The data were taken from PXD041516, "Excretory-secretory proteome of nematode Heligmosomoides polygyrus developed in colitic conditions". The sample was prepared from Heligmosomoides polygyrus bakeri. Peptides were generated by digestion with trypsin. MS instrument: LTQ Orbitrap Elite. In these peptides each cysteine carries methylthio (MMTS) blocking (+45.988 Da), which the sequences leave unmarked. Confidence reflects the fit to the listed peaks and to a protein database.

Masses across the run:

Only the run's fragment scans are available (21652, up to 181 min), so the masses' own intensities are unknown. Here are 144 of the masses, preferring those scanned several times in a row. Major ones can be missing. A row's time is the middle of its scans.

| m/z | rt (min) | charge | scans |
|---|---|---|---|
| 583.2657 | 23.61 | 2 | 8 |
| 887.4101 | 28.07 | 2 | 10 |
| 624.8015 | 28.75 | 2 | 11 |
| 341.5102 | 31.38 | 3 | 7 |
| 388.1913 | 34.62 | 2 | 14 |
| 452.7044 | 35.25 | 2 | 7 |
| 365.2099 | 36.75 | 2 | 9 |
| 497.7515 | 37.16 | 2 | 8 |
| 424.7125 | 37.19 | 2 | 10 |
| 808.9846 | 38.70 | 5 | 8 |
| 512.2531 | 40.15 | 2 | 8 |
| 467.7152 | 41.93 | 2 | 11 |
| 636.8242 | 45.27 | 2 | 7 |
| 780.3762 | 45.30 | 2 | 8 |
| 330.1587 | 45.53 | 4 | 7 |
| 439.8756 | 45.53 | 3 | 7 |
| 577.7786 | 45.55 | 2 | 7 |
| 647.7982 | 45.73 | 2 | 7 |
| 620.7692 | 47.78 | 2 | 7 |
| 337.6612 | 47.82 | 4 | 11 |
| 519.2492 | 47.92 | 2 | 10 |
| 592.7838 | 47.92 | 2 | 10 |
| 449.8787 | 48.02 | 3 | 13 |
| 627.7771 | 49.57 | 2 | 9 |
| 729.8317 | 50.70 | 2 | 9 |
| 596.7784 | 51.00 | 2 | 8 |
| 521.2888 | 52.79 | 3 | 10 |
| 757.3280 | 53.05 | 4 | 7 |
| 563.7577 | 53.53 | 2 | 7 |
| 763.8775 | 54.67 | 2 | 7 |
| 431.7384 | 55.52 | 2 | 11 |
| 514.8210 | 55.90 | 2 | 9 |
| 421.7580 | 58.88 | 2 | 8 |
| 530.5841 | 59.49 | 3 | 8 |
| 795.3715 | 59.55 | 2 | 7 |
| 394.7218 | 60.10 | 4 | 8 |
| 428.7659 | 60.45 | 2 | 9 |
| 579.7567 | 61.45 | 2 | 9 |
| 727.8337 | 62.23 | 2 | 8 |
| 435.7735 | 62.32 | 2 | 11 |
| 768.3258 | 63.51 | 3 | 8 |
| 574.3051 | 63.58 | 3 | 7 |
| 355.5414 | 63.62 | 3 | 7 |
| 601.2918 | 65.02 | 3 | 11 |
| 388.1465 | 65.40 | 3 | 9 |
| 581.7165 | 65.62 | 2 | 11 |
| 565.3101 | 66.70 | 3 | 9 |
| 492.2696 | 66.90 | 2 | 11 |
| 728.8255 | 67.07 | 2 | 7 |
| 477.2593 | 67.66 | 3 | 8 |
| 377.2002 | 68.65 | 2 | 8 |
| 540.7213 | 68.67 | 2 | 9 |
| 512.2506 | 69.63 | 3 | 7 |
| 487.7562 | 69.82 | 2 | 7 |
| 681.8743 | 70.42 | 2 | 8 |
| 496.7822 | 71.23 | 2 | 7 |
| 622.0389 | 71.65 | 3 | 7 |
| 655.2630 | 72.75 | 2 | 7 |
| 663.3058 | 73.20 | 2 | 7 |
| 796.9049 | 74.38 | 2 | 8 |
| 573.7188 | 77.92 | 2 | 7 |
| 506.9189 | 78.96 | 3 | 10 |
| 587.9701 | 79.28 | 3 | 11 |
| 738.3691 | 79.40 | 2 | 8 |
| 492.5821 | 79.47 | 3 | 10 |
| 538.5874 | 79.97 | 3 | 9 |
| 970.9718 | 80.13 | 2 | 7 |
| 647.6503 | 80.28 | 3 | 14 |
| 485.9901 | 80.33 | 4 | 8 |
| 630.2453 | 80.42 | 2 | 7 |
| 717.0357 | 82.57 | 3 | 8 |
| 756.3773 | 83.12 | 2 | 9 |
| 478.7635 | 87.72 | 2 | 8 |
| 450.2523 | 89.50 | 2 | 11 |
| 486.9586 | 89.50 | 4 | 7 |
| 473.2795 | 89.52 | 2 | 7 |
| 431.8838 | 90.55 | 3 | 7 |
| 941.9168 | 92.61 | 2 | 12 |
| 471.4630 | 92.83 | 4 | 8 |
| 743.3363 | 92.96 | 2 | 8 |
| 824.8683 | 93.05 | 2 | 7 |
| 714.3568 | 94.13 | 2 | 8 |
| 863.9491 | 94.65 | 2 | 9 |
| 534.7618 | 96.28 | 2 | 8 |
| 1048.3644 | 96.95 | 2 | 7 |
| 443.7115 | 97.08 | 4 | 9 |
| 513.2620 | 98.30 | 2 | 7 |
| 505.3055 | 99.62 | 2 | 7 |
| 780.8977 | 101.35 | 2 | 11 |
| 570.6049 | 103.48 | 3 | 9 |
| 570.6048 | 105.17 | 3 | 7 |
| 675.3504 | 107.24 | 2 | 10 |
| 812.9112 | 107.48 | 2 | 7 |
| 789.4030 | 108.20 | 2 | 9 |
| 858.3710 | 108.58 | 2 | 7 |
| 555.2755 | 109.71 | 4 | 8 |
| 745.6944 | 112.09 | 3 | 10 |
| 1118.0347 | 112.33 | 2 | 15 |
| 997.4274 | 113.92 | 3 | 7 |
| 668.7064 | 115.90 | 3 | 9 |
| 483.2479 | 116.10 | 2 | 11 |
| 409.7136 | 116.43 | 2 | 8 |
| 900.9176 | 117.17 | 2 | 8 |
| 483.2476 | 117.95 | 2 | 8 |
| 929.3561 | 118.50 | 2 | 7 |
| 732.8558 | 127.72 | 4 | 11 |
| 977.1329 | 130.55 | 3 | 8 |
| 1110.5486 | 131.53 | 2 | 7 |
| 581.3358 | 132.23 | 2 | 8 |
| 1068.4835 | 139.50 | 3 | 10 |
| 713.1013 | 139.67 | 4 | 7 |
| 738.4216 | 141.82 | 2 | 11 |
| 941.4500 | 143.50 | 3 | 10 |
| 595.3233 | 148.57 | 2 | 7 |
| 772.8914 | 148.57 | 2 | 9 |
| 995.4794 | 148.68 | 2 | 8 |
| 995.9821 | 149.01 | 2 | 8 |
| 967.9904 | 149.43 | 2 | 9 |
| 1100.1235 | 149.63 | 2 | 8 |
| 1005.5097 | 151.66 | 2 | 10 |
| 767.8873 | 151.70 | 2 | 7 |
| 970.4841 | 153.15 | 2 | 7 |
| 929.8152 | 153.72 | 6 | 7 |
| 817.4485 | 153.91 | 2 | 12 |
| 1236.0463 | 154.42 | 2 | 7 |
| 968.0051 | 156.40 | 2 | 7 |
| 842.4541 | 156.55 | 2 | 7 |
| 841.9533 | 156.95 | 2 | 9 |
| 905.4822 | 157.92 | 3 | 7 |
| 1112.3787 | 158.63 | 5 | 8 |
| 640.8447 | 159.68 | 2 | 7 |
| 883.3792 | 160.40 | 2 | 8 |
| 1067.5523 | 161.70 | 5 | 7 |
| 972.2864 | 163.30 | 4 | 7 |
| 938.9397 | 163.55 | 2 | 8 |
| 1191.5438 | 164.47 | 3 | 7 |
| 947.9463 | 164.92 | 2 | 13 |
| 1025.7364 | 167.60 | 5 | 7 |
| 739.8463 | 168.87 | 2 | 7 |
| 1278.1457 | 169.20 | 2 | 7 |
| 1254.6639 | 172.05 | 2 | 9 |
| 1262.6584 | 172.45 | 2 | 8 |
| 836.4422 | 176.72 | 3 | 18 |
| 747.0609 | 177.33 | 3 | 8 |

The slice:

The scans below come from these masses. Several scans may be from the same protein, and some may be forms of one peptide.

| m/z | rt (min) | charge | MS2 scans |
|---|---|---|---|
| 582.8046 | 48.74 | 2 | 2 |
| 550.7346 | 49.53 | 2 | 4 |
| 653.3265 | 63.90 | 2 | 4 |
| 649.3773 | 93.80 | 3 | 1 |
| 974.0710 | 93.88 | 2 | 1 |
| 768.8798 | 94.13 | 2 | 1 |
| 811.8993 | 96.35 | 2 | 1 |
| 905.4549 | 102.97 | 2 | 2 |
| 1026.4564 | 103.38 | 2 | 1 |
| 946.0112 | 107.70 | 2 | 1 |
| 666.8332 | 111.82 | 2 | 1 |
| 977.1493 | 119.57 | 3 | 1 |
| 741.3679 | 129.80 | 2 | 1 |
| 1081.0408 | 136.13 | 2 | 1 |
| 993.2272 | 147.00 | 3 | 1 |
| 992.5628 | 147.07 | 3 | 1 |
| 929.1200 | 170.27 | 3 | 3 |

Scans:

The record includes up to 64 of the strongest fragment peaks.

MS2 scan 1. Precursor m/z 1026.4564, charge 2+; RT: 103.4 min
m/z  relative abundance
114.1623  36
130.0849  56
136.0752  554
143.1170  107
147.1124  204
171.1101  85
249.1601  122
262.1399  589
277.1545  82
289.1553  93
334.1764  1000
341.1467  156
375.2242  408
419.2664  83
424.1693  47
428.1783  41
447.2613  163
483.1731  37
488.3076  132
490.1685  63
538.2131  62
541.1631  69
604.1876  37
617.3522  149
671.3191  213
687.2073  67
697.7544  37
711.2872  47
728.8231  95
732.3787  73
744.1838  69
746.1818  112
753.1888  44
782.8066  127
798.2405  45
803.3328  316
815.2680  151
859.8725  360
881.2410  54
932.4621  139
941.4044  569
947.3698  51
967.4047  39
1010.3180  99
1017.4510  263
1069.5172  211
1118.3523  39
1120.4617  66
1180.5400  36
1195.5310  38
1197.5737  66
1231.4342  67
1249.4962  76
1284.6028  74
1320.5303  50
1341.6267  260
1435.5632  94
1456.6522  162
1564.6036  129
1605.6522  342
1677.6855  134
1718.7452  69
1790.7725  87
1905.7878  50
Potential peptides: {"GIYICDGSQHEADEIIDK": "near certain"}
Ions assigned: b3 334.1764; y2 262.1399; y16++ 941.4044; immonium Y 136.0752; y3 375.2242; y15++ 859.8725; y14 1605.6522; y14++ 803.3328; parent-H2O++ 1017.4510; y12 1341.6267; y12++ 671.3191; y9 1069.5172; y1 147.1124; b4 447.2613; y13 1456.6522; y5 617.3522; y8 932.4621; b15 1677.6855; y4 488.3076; b14 1564.6036; b14++ 782.8066; internal-IY-CO 249.1601; a2 143.1170; y13++ 728.8231; b13 1435.5632; b16 1790.7725; b2 171.1101; a4 419.2664; internal-IY 277.1545; b11 1249.4962; y11 1284.6028; y6 732.3787; y15 1718.7452; b10 1120.4617; y10 1197.5737; y1-NH3 130.0849; b17 1905.7878; b12 1320.5303; b6 711.2872; y10-NH3 1180.5400

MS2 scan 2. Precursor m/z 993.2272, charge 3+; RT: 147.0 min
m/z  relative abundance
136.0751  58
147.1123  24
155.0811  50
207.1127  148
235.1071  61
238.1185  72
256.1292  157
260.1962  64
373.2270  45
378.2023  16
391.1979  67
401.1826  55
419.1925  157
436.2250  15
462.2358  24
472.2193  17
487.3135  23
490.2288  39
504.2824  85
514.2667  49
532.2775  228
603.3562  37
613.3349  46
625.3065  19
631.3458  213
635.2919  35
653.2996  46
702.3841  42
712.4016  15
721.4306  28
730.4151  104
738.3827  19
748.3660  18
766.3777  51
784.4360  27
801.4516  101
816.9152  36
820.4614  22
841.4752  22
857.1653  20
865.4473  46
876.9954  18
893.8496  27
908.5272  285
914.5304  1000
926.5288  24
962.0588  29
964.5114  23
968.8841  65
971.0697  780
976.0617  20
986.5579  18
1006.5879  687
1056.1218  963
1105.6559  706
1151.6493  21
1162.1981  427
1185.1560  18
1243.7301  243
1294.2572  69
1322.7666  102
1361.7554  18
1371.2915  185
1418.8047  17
Potential peptides: {"AYPGTYLVVAPAVVRPGLPYAVSFNILK isolated at M+2": "near certain"}
Ions assigned: y26+++ 914.5304; y20++ 1056.1218; y18++ 971.0697; y21++ 1105.6559; y19++ 1006.5879; y22++ 1162.1981; y23++ 1243.7301; internal-PGTYL 532.2775; internal-PGTYLV 631.3458; y26++ 1371.2915; internal-YPGT 419.1925; internal-PGT 256.1292; a2 207.1127; y25++ 1322.7666; internal-PGT-H2O 238.1185; y24++ 1294.2572; y27+++ 968.8841; y2 260.1962; b2 235.1071; immonium Y 136.0751; b7 766.3777; internal-PG 155.0811; b6 653.2996; b8 865.4473; b5 490.2288; y18-H2O++ 962.0588; y6 721.4306; a5 462.2358; y1 147.1123; b9 964.5114; y10 1151.6493; a7 738.3827; parent-H2O+++ 986.5579; b7-H2O 748.3660; y13 1418.8047; b5-H2O 472.2193; internal-TYL 378.2023

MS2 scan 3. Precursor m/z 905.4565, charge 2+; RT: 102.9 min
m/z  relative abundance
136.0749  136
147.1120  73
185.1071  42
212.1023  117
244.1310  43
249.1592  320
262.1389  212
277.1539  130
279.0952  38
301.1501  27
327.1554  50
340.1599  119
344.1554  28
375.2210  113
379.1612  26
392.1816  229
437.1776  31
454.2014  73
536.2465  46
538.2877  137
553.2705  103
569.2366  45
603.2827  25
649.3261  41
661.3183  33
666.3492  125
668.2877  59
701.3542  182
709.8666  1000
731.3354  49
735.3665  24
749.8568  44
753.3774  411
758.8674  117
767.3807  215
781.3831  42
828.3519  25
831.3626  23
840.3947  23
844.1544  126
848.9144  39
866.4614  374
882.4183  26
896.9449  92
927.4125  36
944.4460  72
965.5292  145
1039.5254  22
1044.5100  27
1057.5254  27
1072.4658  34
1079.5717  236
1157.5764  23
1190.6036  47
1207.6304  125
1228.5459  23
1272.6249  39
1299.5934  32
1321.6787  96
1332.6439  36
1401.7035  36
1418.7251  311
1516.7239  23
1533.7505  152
Potential peptides: {"IYDPNQNVISQYIDK": "near certain"}
Ions assigned: y12++ 709.8666; y6 753.3774; y7 866.4614; a2 249.1592; y12 1418.7251; y9 1079.5717; b3 392.1816; y13++ 767.3807; y2 262.1389; y12-NH3++ 701.3542; y13 1533.7505; y8 965.5292; y4 538.2877; immonium Y 136.0749; b2 277.1539; y10 1207.6304; y5 666.3492; internal-PNQ 340.1599; y13-NH3++ 758.8674; internal-PN 212.1023; y3 375.2210; internal-PNQNV 553.2705; y11 1321.6787; parent-NH3++ 896.9449; y1 147.1120; internal-PNQN 454.2014; b8 944.4460; b6 731.3354; y10-NH3 1190.6036; y2-H2O 244.1310; b11 1272.6249; y14++ 848.9144; internal-YD 279.0952; b8-NH3 927.4125; y12-NH3 1401.7035; b9 1057.5254; internal-SQY 379.1612; b7-NH3 828.3519; b5 603.2827; y6-H2O 735.3665; y14-NH3++ 840.3947; y13-NH3 1516.7239; b9-H2O 1039.5254

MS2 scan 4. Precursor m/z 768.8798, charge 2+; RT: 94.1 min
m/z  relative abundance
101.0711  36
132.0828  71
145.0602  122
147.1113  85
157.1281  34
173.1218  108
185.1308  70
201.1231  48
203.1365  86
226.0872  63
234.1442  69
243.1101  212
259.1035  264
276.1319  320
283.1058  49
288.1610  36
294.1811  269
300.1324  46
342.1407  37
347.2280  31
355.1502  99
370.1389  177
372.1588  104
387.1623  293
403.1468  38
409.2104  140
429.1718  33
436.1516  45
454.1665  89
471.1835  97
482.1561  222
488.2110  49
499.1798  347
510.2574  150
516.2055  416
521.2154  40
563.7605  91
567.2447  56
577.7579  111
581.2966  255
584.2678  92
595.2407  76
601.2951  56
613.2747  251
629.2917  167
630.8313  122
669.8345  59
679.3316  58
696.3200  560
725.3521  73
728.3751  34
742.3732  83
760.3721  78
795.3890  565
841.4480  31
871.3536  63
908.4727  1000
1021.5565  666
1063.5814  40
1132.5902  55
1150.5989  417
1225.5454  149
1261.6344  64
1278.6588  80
Potential peptides: {"SGNQEILVDATDFK": "near certain"}
Ions assigned: y8 908.4727; y9 1021.5565; y7 795.3890; y6 696.3200; y10 1150.5989; b5 516.2055; b5-NH3 499.1798; b4 387.1623; y2 294.1811; b3 259.1035; y5 581.2966; internal-NQ 243.1101; b4-NH3 370.1389; b6 629.2917; y4 510.2574; y3 409.2104; y11-H2O++ 630.8313; b2 145.0602; y1 147.1113; b7 742.3732; y11 1278.6588; parent-NH3++ 760.3721; y11-NH3 1261.6344; a6 601.2951; y10-H2O 1132.5902; a5 488.2110; internal-GNQ 300.1324; internal-DATD 403.1468; immonium Q 101.0711; internal-GNQE 429.1718; b8 841.4480

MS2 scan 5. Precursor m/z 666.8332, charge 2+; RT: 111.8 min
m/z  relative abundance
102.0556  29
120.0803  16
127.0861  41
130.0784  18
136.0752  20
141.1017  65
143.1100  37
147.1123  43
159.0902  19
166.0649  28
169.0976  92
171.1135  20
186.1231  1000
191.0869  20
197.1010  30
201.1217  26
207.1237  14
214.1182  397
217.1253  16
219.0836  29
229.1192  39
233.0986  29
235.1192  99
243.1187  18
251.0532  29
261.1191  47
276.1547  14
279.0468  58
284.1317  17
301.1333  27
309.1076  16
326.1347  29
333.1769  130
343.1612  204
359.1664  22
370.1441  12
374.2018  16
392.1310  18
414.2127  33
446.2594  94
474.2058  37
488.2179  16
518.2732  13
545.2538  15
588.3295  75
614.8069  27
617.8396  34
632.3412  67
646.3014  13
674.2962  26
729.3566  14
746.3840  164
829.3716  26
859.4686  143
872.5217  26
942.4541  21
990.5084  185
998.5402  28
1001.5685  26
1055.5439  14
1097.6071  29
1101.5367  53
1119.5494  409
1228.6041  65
Potential peptides: {"NVEMINWLGEK": "near certain"}
Ions assigned: a2 186.1231; y9 1119.5494; b2 214.1182; b3 343.1612; y8 990.5084; y6 746.3840; y7 859.4686; y3 333.1769; y4 446.2594; y5 632.3412; y9-H2O 1101.5367; y1 147.1123; internal-VE 229.1192; b4 474.2058; internal-INW 414.2127; immonium E 102.0556; b3-NH3 326.1347; internal-VE-CO 201.1217; internal-LG 171.1135; immonium W 159.0902; internal-EMIN 488.2179; internal-MINW 545.2538; y6-NH3 729.3566; y2 276.1547
Another precursor seems to contribute: CELLEEYNFK/2 at m/z 667.29, with b2 279.0468; b3 392.1310; y6 829.3716; y7 942.4541; y8 1055.5439

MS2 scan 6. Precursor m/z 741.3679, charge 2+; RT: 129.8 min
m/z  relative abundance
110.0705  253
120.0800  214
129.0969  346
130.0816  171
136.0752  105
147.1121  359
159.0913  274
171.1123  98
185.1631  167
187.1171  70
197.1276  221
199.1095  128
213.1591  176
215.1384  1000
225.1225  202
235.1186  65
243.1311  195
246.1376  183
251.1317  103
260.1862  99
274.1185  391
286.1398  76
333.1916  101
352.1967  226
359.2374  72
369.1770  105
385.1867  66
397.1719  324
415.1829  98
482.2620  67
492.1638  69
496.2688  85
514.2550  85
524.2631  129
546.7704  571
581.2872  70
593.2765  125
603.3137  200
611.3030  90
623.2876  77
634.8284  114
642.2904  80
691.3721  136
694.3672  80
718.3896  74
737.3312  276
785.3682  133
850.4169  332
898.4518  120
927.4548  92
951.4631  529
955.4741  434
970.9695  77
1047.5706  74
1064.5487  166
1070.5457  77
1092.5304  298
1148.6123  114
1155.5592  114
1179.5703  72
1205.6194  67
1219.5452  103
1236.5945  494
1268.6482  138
Potential peptides: {"SWLHGIFTGACLK isolated at M+3": "very likely"}
Ions assigned: y10++ 546.7704; y9 955.4741; b2 274.1185; y1 147.1121; y10 1092.5304; immonium W 159.0913; immonium H 110.0705; immonium F 120.0800; y11++ 603.3137; y7 785.3682; b4 524.2631; y8 898.4518; b11 1219.5452; a4 496.2688; b6 694.3672; b10 1070.5457; b5 581.2872; y11 1205.6194

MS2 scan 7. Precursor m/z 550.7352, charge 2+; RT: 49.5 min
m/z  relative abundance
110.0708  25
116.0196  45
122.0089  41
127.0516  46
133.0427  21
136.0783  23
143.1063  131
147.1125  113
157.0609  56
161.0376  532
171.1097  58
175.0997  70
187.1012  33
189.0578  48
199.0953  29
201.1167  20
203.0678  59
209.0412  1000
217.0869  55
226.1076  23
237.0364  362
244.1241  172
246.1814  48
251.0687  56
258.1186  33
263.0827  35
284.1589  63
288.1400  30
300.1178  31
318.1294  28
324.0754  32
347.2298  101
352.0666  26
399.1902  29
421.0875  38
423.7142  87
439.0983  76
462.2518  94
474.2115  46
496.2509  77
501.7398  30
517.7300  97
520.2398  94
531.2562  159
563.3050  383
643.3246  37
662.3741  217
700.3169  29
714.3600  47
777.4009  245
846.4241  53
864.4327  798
Potential peptides: {"SCSDVTDTVK": "near certain"}
Ions assigned: a2 209.0412; y8 864.4327; y5 563.3050; b2 237.0364; y7 777.4009; y6 662.3741; y1 147.1125; y3 347.2298; y4 462.2518; y8-H2O++ 423.7142; b4 439.0983; internal-SD 203.0678; y8-H2O 846.4241; y2 246.1814; b4-H2O 421.0875; internal-TDT-H2O 300.1178; internal-TDT 318.1294; internal-CSD 352.0666

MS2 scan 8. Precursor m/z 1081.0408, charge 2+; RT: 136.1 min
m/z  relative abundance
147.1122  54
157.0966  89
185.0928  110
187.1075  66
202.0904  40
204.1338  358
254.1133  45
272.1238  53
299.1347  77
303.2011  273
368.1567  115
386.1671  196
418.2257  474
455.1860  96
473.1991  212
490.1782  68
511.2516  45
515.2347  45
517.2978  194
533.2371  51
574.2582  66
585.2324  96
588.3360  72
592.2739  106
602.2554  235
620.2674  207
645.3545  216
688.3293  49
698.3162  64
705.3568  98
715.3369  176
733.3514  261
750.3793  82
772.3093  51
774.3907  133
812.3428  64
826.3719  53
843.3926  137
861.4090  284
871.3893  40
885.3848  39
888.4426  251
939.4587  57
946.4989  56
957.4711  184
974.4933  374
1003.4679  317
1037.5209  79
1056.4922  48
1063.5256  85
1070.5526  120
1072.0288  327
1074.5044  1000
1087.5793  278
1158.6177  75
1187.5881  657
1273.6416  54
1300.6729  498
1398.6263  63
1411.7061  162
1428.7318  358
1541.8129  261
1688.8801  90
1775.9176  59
Potential peptides: {"SPSNSFLQLIADNEGAVDVGK": "near certain"}
Ions assigned: y11 1074.5044; y12 1187.5881; y13 1300.6729; y4 418.2257; b9 974.4933; y2 204.1338; y14 1428.7318; parent-H2O++ 1072.0288; y10 1003.4679; b8 861.4090; b10 1087.5793; y3 303.2011; b7 733.3514; y15 1541.8129; y9 888.4426; b6-H2O 602.2554; y7 645.3545; b5 473.1991; b6 620.2674; b4 386.1671; y5 517.2978; b9-NH3 957.4711; b7-H2O 715.3369; y14-NH3 1411.7061; b8-H2O 843.3926; y8 774.3907; b10-NH3 1070.5526; b4-H2O 368.1567; b2 185.0928; a6 592.2739; a7 705.3568; b5-H2O 455.1860; y16 1688.8801; a2 157.0966; y20++ 1037.5209; internal-PSN 299.1347; b11 1158.6177; y6 588.3360; y2-NH3 187.1075; y17 1775.9176; a9 946.4989; b12 1273.6416; y1 147.1122; b3 272.1238; internal-PSNSF 533.2371; y11-H2O 1056.4922; b3-H2O 254.1133

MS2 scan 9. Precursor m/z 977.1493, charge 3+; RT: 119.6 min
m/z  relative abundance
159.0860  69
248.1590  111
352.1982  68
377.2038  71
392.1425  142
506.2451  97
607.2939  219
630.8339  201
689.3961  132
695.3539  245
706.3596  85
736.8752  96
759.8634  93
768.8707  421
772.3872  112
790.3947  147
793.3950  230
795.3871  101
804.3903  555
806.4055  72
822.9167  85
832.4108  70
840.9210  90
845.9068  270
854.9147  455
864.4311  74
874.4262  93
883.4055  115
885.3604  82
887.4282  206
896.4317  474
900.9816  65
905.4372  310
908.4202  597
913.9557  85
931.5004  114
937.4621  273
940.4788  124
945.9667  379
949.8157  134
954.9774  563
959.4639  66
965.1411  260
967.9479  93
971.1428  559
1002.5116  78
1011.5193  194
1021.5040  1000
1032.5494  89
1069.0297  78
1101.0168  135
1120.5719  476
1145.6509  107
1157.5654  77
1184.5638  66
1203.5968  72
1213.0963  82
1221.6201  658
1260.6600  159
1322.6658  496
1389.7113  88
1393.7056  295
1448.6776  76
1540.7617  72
Potential peptides: {"KKGEFVGNATLDEM(ox)ATTVLDSVTEETK": "near certain"}
Ions assigned: y9 1021.5040; y11 1221.6201; y8 908.4202; b18++ 954.9774; parent-H2O+++ 971.1428; b15++ 804.3903; y12 1322.6658; y10 1120.5719; b17-H2O++ 896.4317; b16++ 854.9147; b14++ 768.8707; b18-H2O++ 945.9667; b17++ 905.4372; y13 1393.7056; b16-H2O++ 845.9068; b13++ 695.3539; y7 793.3950; y5 607.2939; b12++ 630.8339; b19++ 1011.5193; b12 1260.6600; b6 689.3961; b9 931.5004; y2 248.1590; b15-H2O++ 795.3871; y4 506.2451; b14-H2O++ 759.8634; b10 1032.5494; b13 1389.7113; y6 706.3596; b19-H2O++ 1002.5116; b20++ 1069.0297; y3 377.2038

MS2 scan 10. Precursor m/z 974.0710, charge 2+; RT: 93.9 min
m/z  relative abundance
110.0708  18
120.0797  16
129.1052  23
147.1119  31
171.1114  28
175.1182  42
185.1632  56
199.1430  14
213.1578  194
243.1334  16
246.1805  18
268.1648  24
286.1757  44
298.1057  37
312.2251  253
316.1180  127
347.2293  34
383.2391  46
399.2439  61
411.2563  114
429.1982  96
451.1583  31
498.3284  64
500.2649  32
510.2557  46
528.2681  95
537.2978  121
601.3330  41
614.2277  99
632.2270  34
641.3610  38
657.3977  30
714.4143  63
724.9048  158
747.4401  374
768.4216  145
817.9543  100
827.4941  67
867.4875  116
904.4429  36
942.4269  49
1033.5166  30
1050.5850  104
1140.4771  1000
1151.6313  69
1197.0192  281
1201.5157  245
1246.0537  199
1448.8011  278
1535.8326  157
Potential peptides: {"VIVVSPSLTPYKDTVTVK isolated at M+1": "very likely"}
Ions assigned: y13 1448.8011; b3 312.2251; b2 213.1578; y13++ 724.9048; y14 1535.8326; y14++ 768.4216; y16++ 867.4875; y9 1050.5850; y15++ 817.9543; y10 1151.6313; b5 498.3284; a2 185.1632; internal-VVS 286.1757; y3 347.2293; y1 147.1119; internal-VVS-H2O 268.1648; y2 246.1805

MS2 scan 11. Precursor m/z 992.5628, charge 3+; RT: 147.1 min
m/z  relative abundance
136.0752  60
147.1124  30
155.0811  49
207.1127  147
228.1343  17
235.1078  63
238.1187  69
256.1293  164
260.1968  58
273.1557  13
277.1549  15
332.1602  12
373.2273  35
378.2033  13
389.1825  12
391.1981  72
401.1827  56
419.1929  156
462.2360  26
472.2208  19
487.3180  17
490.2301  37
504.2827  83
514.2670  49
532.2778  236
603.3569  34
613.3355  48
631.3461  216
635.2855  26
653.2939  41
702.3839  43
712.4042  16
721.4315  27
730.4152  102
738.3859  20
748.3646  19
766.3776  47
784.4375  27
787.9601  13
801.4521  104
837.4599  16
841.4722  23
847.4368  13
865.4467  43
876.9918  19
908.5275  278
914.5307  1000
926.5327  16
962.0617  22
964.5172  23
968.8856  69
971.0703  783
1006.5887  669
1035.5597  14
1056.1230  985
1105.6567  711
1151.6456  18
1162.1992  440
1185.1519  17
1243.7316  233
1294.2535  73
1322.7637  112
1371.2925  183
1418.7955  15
Potential peptides: {"AYPGTYLVVAPAVVRPGLPYAVSFNILK": "near certain"}
Ions assigned: y26+++ 914.5307; y20++ 1056.1230; y18++ 971.0703; y21++ 1105.6567; y19++ 1006.5887; y22++ 1162.1992; internal-PGTYL 532.2778; y23++ 1243.7316; internal-PGTYLV 631.3461; y26++ 1371.2925; internal-PGT 256.1293; internal-YPGT 419.1929; a2 207.1127; y25++ 1322.7637; y24++ 1294.2535; internal-PGT-H2O 238.1187; y27+++ 968.8856; b2 235.1078; immonium Y 136.0752; y2 260.1968; internal-PG 155.0811; b7 766.3776; b8 865.4467; b6 653.2939; b5 490.2301; y1 147.1124; y6 721.4315; b6-H2O 635.2855; a5 462.2360; b9 964.5172; y18-H2O++ 962.0617; a7 738.3859; b5-H2O 472.2208; b7-H2O 748.3646; y10 1151.6456; internal-NI 228.1343; internal-YL 277.1549; y13 1418.7955; b10 1035.5597; y14++ 787.9601; b8-H2O 847.4368; internal-TYL 378.2033; b4 389.1825; b3 332.1602

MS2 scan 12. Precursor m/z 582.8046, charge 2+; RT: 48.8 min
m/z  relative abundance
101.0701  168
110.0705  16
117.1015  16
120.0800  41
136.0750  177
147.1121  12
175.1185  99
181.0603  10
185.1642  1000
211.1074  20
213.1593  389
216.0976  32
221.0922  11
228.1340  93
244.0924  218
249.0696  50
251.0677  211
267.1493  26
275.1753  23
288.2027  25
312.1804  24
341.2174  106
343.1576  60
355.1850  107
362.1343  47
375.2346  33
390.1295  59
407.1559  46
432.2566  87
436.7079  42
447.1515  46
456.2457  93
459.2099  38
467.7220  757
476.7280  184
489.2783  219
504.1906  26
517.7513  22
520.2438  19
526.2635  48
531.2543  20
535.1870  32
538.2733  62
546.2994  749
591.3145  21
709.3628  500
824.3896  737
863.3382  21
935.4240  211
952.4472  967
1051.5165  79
Potential peptides: {"LVQDYGGGSIR": "near certain"}
Ions assigned: a2 185.1642; y9 952.4472; y9-H2O++ 467.7220; y6 546.2994; y8 824.3896; y7 709.3628; b2 213.1593; y5 489.2783; internal-QD 244.0924; y9-NH3 935.4240; y9++ 476.7280; immonium Y 136.0750; immonium Q 101.0701; y7++ 355.1850; b3 341.2174; y1 175.1185; b4 456.2457; internal-VQ 228.1340; y4 432.2566; y10 1051.5165; y10++ 526.2635; internal-QDY 407.1559; y3 375.2346; internal-QD-CO 216.0976; y2 288.2027; y10-NH3++ 517.7513; internal-YG 221.0922

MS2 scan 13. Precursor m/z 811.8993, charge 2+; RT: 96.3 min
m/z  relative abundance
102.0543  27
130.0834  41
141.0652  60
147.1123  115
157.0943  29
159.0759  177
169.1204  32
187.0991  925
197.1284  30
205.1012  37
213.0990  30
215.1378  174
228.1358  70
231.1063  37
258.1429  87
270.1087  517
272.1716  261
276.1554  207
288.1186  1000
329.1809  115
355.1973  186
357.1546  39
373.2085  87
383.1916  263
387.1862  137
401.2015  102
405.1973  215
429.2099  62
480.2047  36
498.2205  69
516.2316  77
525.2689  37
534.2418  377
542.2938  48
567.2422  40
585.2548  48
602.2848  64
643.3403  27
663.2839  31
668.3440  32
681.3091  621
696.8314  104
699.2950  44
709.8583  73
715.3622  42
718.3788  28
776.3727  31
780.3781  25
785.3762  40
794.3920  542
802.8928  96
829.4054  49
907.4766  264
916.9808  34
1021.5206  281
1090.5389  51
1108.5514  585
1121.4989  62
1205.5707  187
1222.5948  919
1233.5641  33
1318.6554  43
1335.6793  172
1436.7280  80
Potential peptides: {"GETLNSNLLFEEEK": "near certain"}
Ions assigned: b3 288.1186; y10 1222.5948; y5 681.3091; y9 1108.5514; y6 794.3920; b3-H2O 270.1087; y4 534.2418; y8 1021.5206; y7 907.4766; b4-H2O 383.1916; y3 405.1973; y2 276.1554; y10-NH3 1205.5707; a2 159.0759; internal-TL 215.1378; y11 1335.6793; y3-H2O 387.1862; y1 147.1123; internal-TLN 329.1809; b4 401.2015; parent-H2O++ 802.8928; y2-H2O 258.1429; a4 373.2085; y12 1436.7280; y4-H2O 516.2316; y12-H2O++ 709.8583; internal-LN 228.1358; b5-NH3 498.2205; internal-LNSN 429.2099; y9-H2O 1090.5389; b8 829.4054; b6-NH3 585.2548; b7-NH3 699.2950; y11-NH3 1318.6554; y11++ 668.3440; internal-TL-H2O 197.1284; immonium E 102.0543

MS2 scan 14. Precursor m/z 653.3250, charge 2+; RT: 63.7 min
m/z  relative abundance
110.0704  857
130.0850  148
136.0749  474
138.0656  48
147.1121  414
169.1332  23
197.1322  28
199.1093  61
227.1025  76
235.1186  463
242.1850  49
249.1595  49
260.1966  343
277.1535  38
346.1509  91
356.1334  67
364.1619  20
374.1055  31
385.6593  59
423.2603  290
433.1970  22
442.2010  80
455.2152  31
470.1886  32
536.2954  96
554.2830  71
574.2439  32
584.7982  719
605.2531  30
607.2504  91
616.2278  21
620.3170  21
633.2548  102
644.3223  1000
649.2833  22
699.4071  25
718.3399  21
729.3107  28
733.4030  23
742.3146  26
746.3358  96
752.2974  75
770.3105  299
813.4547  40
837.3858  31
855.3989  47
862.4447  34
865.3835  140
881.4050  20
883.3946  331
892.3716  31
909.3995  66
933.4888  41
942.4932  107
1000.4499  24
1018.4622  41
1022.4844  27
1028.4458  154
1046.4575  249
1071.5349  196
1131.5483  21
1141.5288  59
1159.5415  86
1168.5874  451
Potential peptides: {"HPEENYIYLK": "near certain"}
Ions assigned: parent-H2O++ 644.3223; immonium H 110.0704; y9++ 584.7982; immonium Y 136.0749; b2 235.1186; y9 1168.5874; y1 147.1121; y2 260.1966; b7 883.3946; b6 770.3105; y3 423.2603; b8 1046.4575; y8 1071.5349; b8-H2O 1028.4458; y1-NH3 130.0850; b7-H2O 865.3835; y7 942.4932; internal-PEENY 633.2548; internal-PEENYI 746.3358; b5 607.2504; b3-H2O 346.1509; b9 1159.5415; b7++ 442.2010; internal-PE 227.1025; b6-H2O 752.2974; internal-PE-CO 199.1093; b6++ 385.6593; b9-H2O 1141.5288; y2-H2O 242.1850; internal-YI-CO 249.1595; a7 855.3989; a8 1018.4622; y6 813.4547; internal-YI 277.1535; internal-PEEN 470.1886; a6 742.3146; y5 699.4071; b7-H2O++ 433.1970; a9 1131.5483; b3 364.1619

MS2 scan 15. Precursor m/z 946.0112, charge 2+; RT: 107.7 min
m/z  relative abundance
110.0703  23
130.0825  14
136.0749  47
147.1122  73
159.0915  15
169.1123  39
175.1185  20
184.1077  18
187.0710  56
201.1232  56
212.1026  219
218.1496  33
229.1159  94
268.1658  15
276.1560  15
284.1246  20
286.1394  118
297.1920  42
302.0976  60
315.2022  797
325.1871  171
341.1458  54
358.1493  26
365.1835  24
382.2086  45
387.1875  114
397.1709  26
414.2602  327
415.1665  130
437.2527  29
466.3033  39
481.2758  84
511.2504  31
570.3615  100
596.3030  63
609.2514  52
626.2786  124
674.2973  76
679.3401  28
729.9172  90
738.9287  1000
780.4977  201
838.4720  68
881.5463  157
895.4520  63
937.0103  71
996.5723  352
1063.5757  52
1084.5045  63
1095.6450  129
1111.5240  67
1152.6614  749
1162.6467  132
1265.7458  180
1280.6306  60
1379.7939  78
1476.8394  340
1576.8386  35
Potential peptides: {"LDGEPNLGVDTPIGVVPAK": "near certain"}
Ions assigned: y15++ 738.9287; y3 315.2022; y12 1152.6614; y10 996.5723; y15 1476.8394; internal-PN 212.1026; y8 780.4977; y13 1265.7458; internal-PNL 325.1871; y9 881.5463; y11 1095.6450; b6 626.2786; b3 286.1394; y6 570.3615; b2 229.1159; y15-H2O++ 729.9172; internal-PNLGV 481.2758; y14 1379.7939; y1 147.1122; parent-H2O++ 937.0103; b11 1111.5240; internal-PNLGVD 596.3030; b9 895.4520; internal-DGE 302.0976; internal-GE 187.0710; a2 201.1232; internal-EPN 341.1458; b6-NH3 609.2514; internal-PNLG 382.2086; y3-H2O 297.1920; internal-PIGVV 466.3033; y2 218.1496; b4-H2O 397.1709; internal-GEP 284.1246; internal-PN-CO 184.1077; internal-PIG 268.1658

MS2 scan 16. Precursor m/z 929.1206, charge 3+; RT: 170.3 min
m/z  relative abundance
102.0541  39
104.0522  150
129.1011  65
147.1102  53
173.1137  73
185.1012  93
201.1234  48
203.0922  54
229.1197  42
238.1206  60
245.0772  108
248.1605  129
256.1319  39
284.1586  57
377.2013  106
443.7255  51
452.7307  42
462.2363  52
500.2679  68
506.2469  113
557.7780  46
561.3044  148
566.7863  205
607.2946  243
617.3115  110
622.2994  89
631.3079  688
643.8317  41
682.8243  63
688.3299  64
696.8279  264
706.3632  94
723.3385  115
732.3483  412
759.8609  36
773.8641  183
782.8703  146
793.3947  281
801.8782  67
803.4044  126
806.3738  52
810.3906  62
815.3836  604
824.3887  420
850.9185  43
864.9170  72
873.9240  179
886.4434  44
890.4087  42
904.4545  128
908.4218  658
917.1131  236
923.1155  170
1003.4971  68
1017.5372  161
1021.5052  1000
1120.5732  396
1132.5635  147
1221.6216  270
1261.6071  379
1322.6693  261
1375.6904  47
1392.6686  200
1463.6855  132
Compared with scan 9, this peptide measures about 144.09 Da lighter. The peaks in common include that scan's y5, y6, y7, y8, y9, y10, y11 and y12. Moved by the same mass, divided by the ion's charge: that scan's b14++ to 696.8279 (b13++ here), b15++ to 732.3483 (b14++ here), b16++ to 782.8703 (b15++ here).
Potential peptides: {"KGEFVGNATLDEMATTVLDSVTEETK": "near certain"}
Ions assigned: y9 1021.5052; b12++ 631.3079; y8 908.4218; b16-H2O++ 824.3887; b14++ 732.3483; y10 1120.5732; b12 1261.6071; y7 793.3947; y11 1221.6216; b13++ 696.8279; y12 1322.6693; y5 607.2946; b11++ 566.7863; b15-H2O++ 773.8641; b17-H2O++ 873.9240; parent-H2O+++ 923.1155; b10 1017.5372; immonium M 104.0522; b5 561.3044; b11 1132.5635; b15++ 782.8703; b14 1463.6855; y2 248.1605; b9 904.4545; b8 803.4044; b14-H2O++ 723.3385; y4 506.2469; internal-DE 245.0772; y3 377.2013; y6 706.3632; b12-H2O++ 622.2994; b10-H2O++ 500.2679; y9-H2O 1003.4971; y1-H2O 129.1011; b4 462.2363; b9-H2O++ 443.7255; internal-TV 201.1234; y13-H2O 1375.6904; b11-H2O++ 557.7780; b9-H2O 886.4434; y8-H2O 890.4087; b9++ 452.7307; internal-LD 229.1197; immonium E 102.0541

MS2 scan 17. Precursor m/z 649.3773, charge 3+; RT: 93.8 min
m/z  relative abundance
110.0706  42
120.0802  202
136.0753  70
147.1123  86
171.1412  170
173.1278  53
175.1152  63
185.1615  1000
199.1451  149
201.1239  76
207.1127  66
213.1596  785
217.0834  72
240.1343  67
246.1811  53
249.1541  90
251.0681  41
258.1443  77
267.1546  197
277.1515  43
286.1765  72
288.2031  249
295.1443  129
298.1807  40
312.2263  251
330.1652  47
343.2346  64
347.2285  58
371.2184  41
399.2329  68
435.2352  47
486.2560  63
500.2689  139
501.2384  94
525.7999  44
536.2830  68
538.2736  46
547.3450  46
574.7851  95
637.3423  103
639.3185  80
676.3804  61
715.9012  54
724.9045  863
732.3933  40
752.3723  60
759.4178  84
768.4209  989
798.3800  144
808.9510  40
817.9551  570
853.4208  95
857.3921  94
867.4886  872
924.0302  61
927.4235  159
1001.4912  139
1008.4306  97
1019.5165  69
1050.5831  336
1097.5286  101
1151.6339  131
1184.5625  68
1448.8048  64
Potential peptides: {"VIVVSPSLTPYKDTVTVK": "near certain"}
Ions assigned: y14++ 768.4209; y16++ 867.4886; y13++ 724.9045; b2 213.1596; y15++ 817.9551; y9 1050.5831; b3 312.2263; internal-VV 199.1451; y10 1151.6339; y1 147.1123; y14-H2O++ 759.4178; internal-SL 201.1239; internal-DT 217.0834; internal-VVS 286.1765; immonium Y 136.0753; y13 1448.8048; y17++ 924.0302; y12++ 676.3804; y3 347.2285; y13-H2O++ 715.9012; y2 246.1811; internal-SL-CO 173.1278; y5 547.3450; y9++ 525.7999; y15-H2O++ 808.9510

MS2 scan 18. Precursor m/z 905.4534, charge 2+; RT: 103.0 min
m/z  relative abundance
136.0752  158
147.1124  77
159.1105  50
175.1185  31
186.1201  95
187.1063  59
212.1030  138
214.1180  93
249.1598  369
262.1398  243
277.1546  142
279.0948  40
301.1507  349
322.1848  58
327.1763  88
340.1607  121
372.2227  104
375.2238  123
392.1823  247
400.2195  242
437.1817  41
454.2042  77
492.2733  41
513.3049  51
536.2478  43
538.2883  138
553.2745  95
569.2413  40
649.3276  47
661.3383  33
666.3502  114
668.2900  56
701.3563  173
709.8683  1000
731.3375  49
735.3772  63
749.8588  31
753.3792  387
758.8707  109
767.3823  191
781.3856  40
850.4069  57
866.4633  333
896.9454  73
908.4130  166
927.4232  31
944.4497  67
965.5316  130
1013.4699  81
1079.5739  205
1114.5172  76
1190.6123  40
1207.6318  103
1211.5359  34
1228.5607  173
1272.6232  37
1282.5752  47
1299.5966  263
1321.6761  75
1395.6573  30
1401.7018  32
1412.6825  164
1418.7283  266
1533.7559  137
Same precursor as scan 3 and at about the same time. Recurring here: that scan's y8, y9, y10, y11, y12, y12++, y13 and y13++.
Potential peptides: {"IYDPNQNVISQYIDK": "near certain"}
Ions assigned: y12++ 709.8683; y6 753.3792; a2 249.1598; y7 866.4633; y12 1418.7283; b3 392.1823; y2 262.1398; y9 1079.5739; y13++ 767.3823; y12-NH3++ 701.3563; immonium Y 136.0752; b2 277.1546; internal-PN 212.1030; y4 538.2883; y13 1533.7559; y8 965.5316; y3 375.2238; internal-PNQ 340.1607; y5 666.3502; y13-NH3++ 758.8707; y10 1207.6318; internal-PNQNV 553.2745; internal-NV 214.1180; y1 147.1124; internal-PNQN 454.2042; y11 1321.6761; parent-NH3++ 896.9454; b8 944.4497; b6 731.3375; y10-NH3 1190.6123; b11 1272.6232; y11++ 661.3383; y12-NH3 1401.7018; b8-NH3 927.4232

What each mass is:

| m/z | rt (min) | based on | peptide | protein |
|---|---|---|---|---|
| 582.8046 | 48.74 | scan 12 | LVQDYGGGSIR | TEP1-F (A0A3P7YK03) |
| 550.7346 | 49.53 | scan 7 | SCSDVTDTVK | Piwi domain-containing protein (A0A183FQV4) |
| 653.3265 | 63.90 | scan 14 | HPEENYIYLK | Piwi domain-containing protein (A0A183FQV4) |
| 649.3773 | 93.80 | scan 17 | VIVVSPSLTPYKDTVTVK | TEP1-F (A0A3P7YK03) |
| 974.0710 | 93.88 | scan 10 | VIVVSPSLTPYKDTVTVK isolated at M+1 | TEP1-F (A0A3P7YK03) |
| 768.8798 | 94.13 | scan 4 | SGNQEILVDATDFK | TEP1-F (A0A3P7YK03) |
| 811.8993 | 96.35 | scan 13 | GETLNSNLLFEEEK | TEP1-F (A0A3P7YK03) |
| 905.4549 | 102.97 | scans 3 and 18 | IYDPNQNVISQYIDK | TEP1-F (A0A3P7YK03) |
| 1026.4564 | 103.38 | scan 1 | GIYICDGSQHEADEIIDK | Phosphoenolpyruvate carboxykinase [GTP] (A0A183FUW9) |
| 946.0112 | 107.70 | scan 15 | LDGEPNLGVDTPIGVVPAK | Phosphoenolpyruvate carboxykinase [GTP] (A0A183FUW9) |
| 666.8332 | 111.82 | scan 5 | NVEMINWLGEK | Phosphoenolpyruvate carboxykinase [GTP] (A0A183FUW9) |
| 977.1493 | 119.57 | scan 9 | KKGEFVGNATLDEM(ox)ATTVLDSVTEETK | Piwi domain-containing protein (A0A183FQV4) |
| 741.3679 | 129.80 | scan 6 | SWLHGIFTGACLK isolated at M+3 | Phosphoenolpyruvate carboxykinase [GTP] (A0A183FUW9) |
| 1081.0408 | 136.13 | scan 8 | SPSNSFLQLIADNEGAVDVGK | TEP1-F (A0A3P7YK03) |
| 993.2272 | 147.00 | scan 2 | AYPGTYLVVAPAVVRPGLPYAVSFNILK isolated at M+2 | TEP1-F (A0A3P7YK03) |
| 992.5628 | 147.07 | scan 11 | AYPGTYLVVAPAVVRPGLPYAVSFNILK | TEP1-F (A0A3P7YK03) |
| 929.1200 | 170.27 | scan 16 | KGEFVGNATLDEMATTVLDSVTEETK | Piwi domain-containing protein (A0A183FQV4) |

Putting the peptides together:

- Scans 1, 5, 6 and 15: 4 peptides of Phosphoenolpyruvate carboxykinase [GTP] (A0A183FUW9). These scans cover residues 35-52, 375-385, 444-456 and 538-556 of its 617 residues.
- Scans 2, 3, 4, 8, 10, 11, 12, 13, 17 and 18: 7 peptides of TEP1-F (HPBE_LOCUS11387, A0A3P7YK03). These scans cover residues 54-81, 138-151, 181-213, 352-362, 479-499 and 560-573 of its 710 residues.
- Scans 7, 9, 14 and 16: 4 peptides of Piwi domain-containing protein (HPBE_LOCUS10154, A0A183FQV4). These scans cover residues 19-28 and 63-99 of its 135 residues.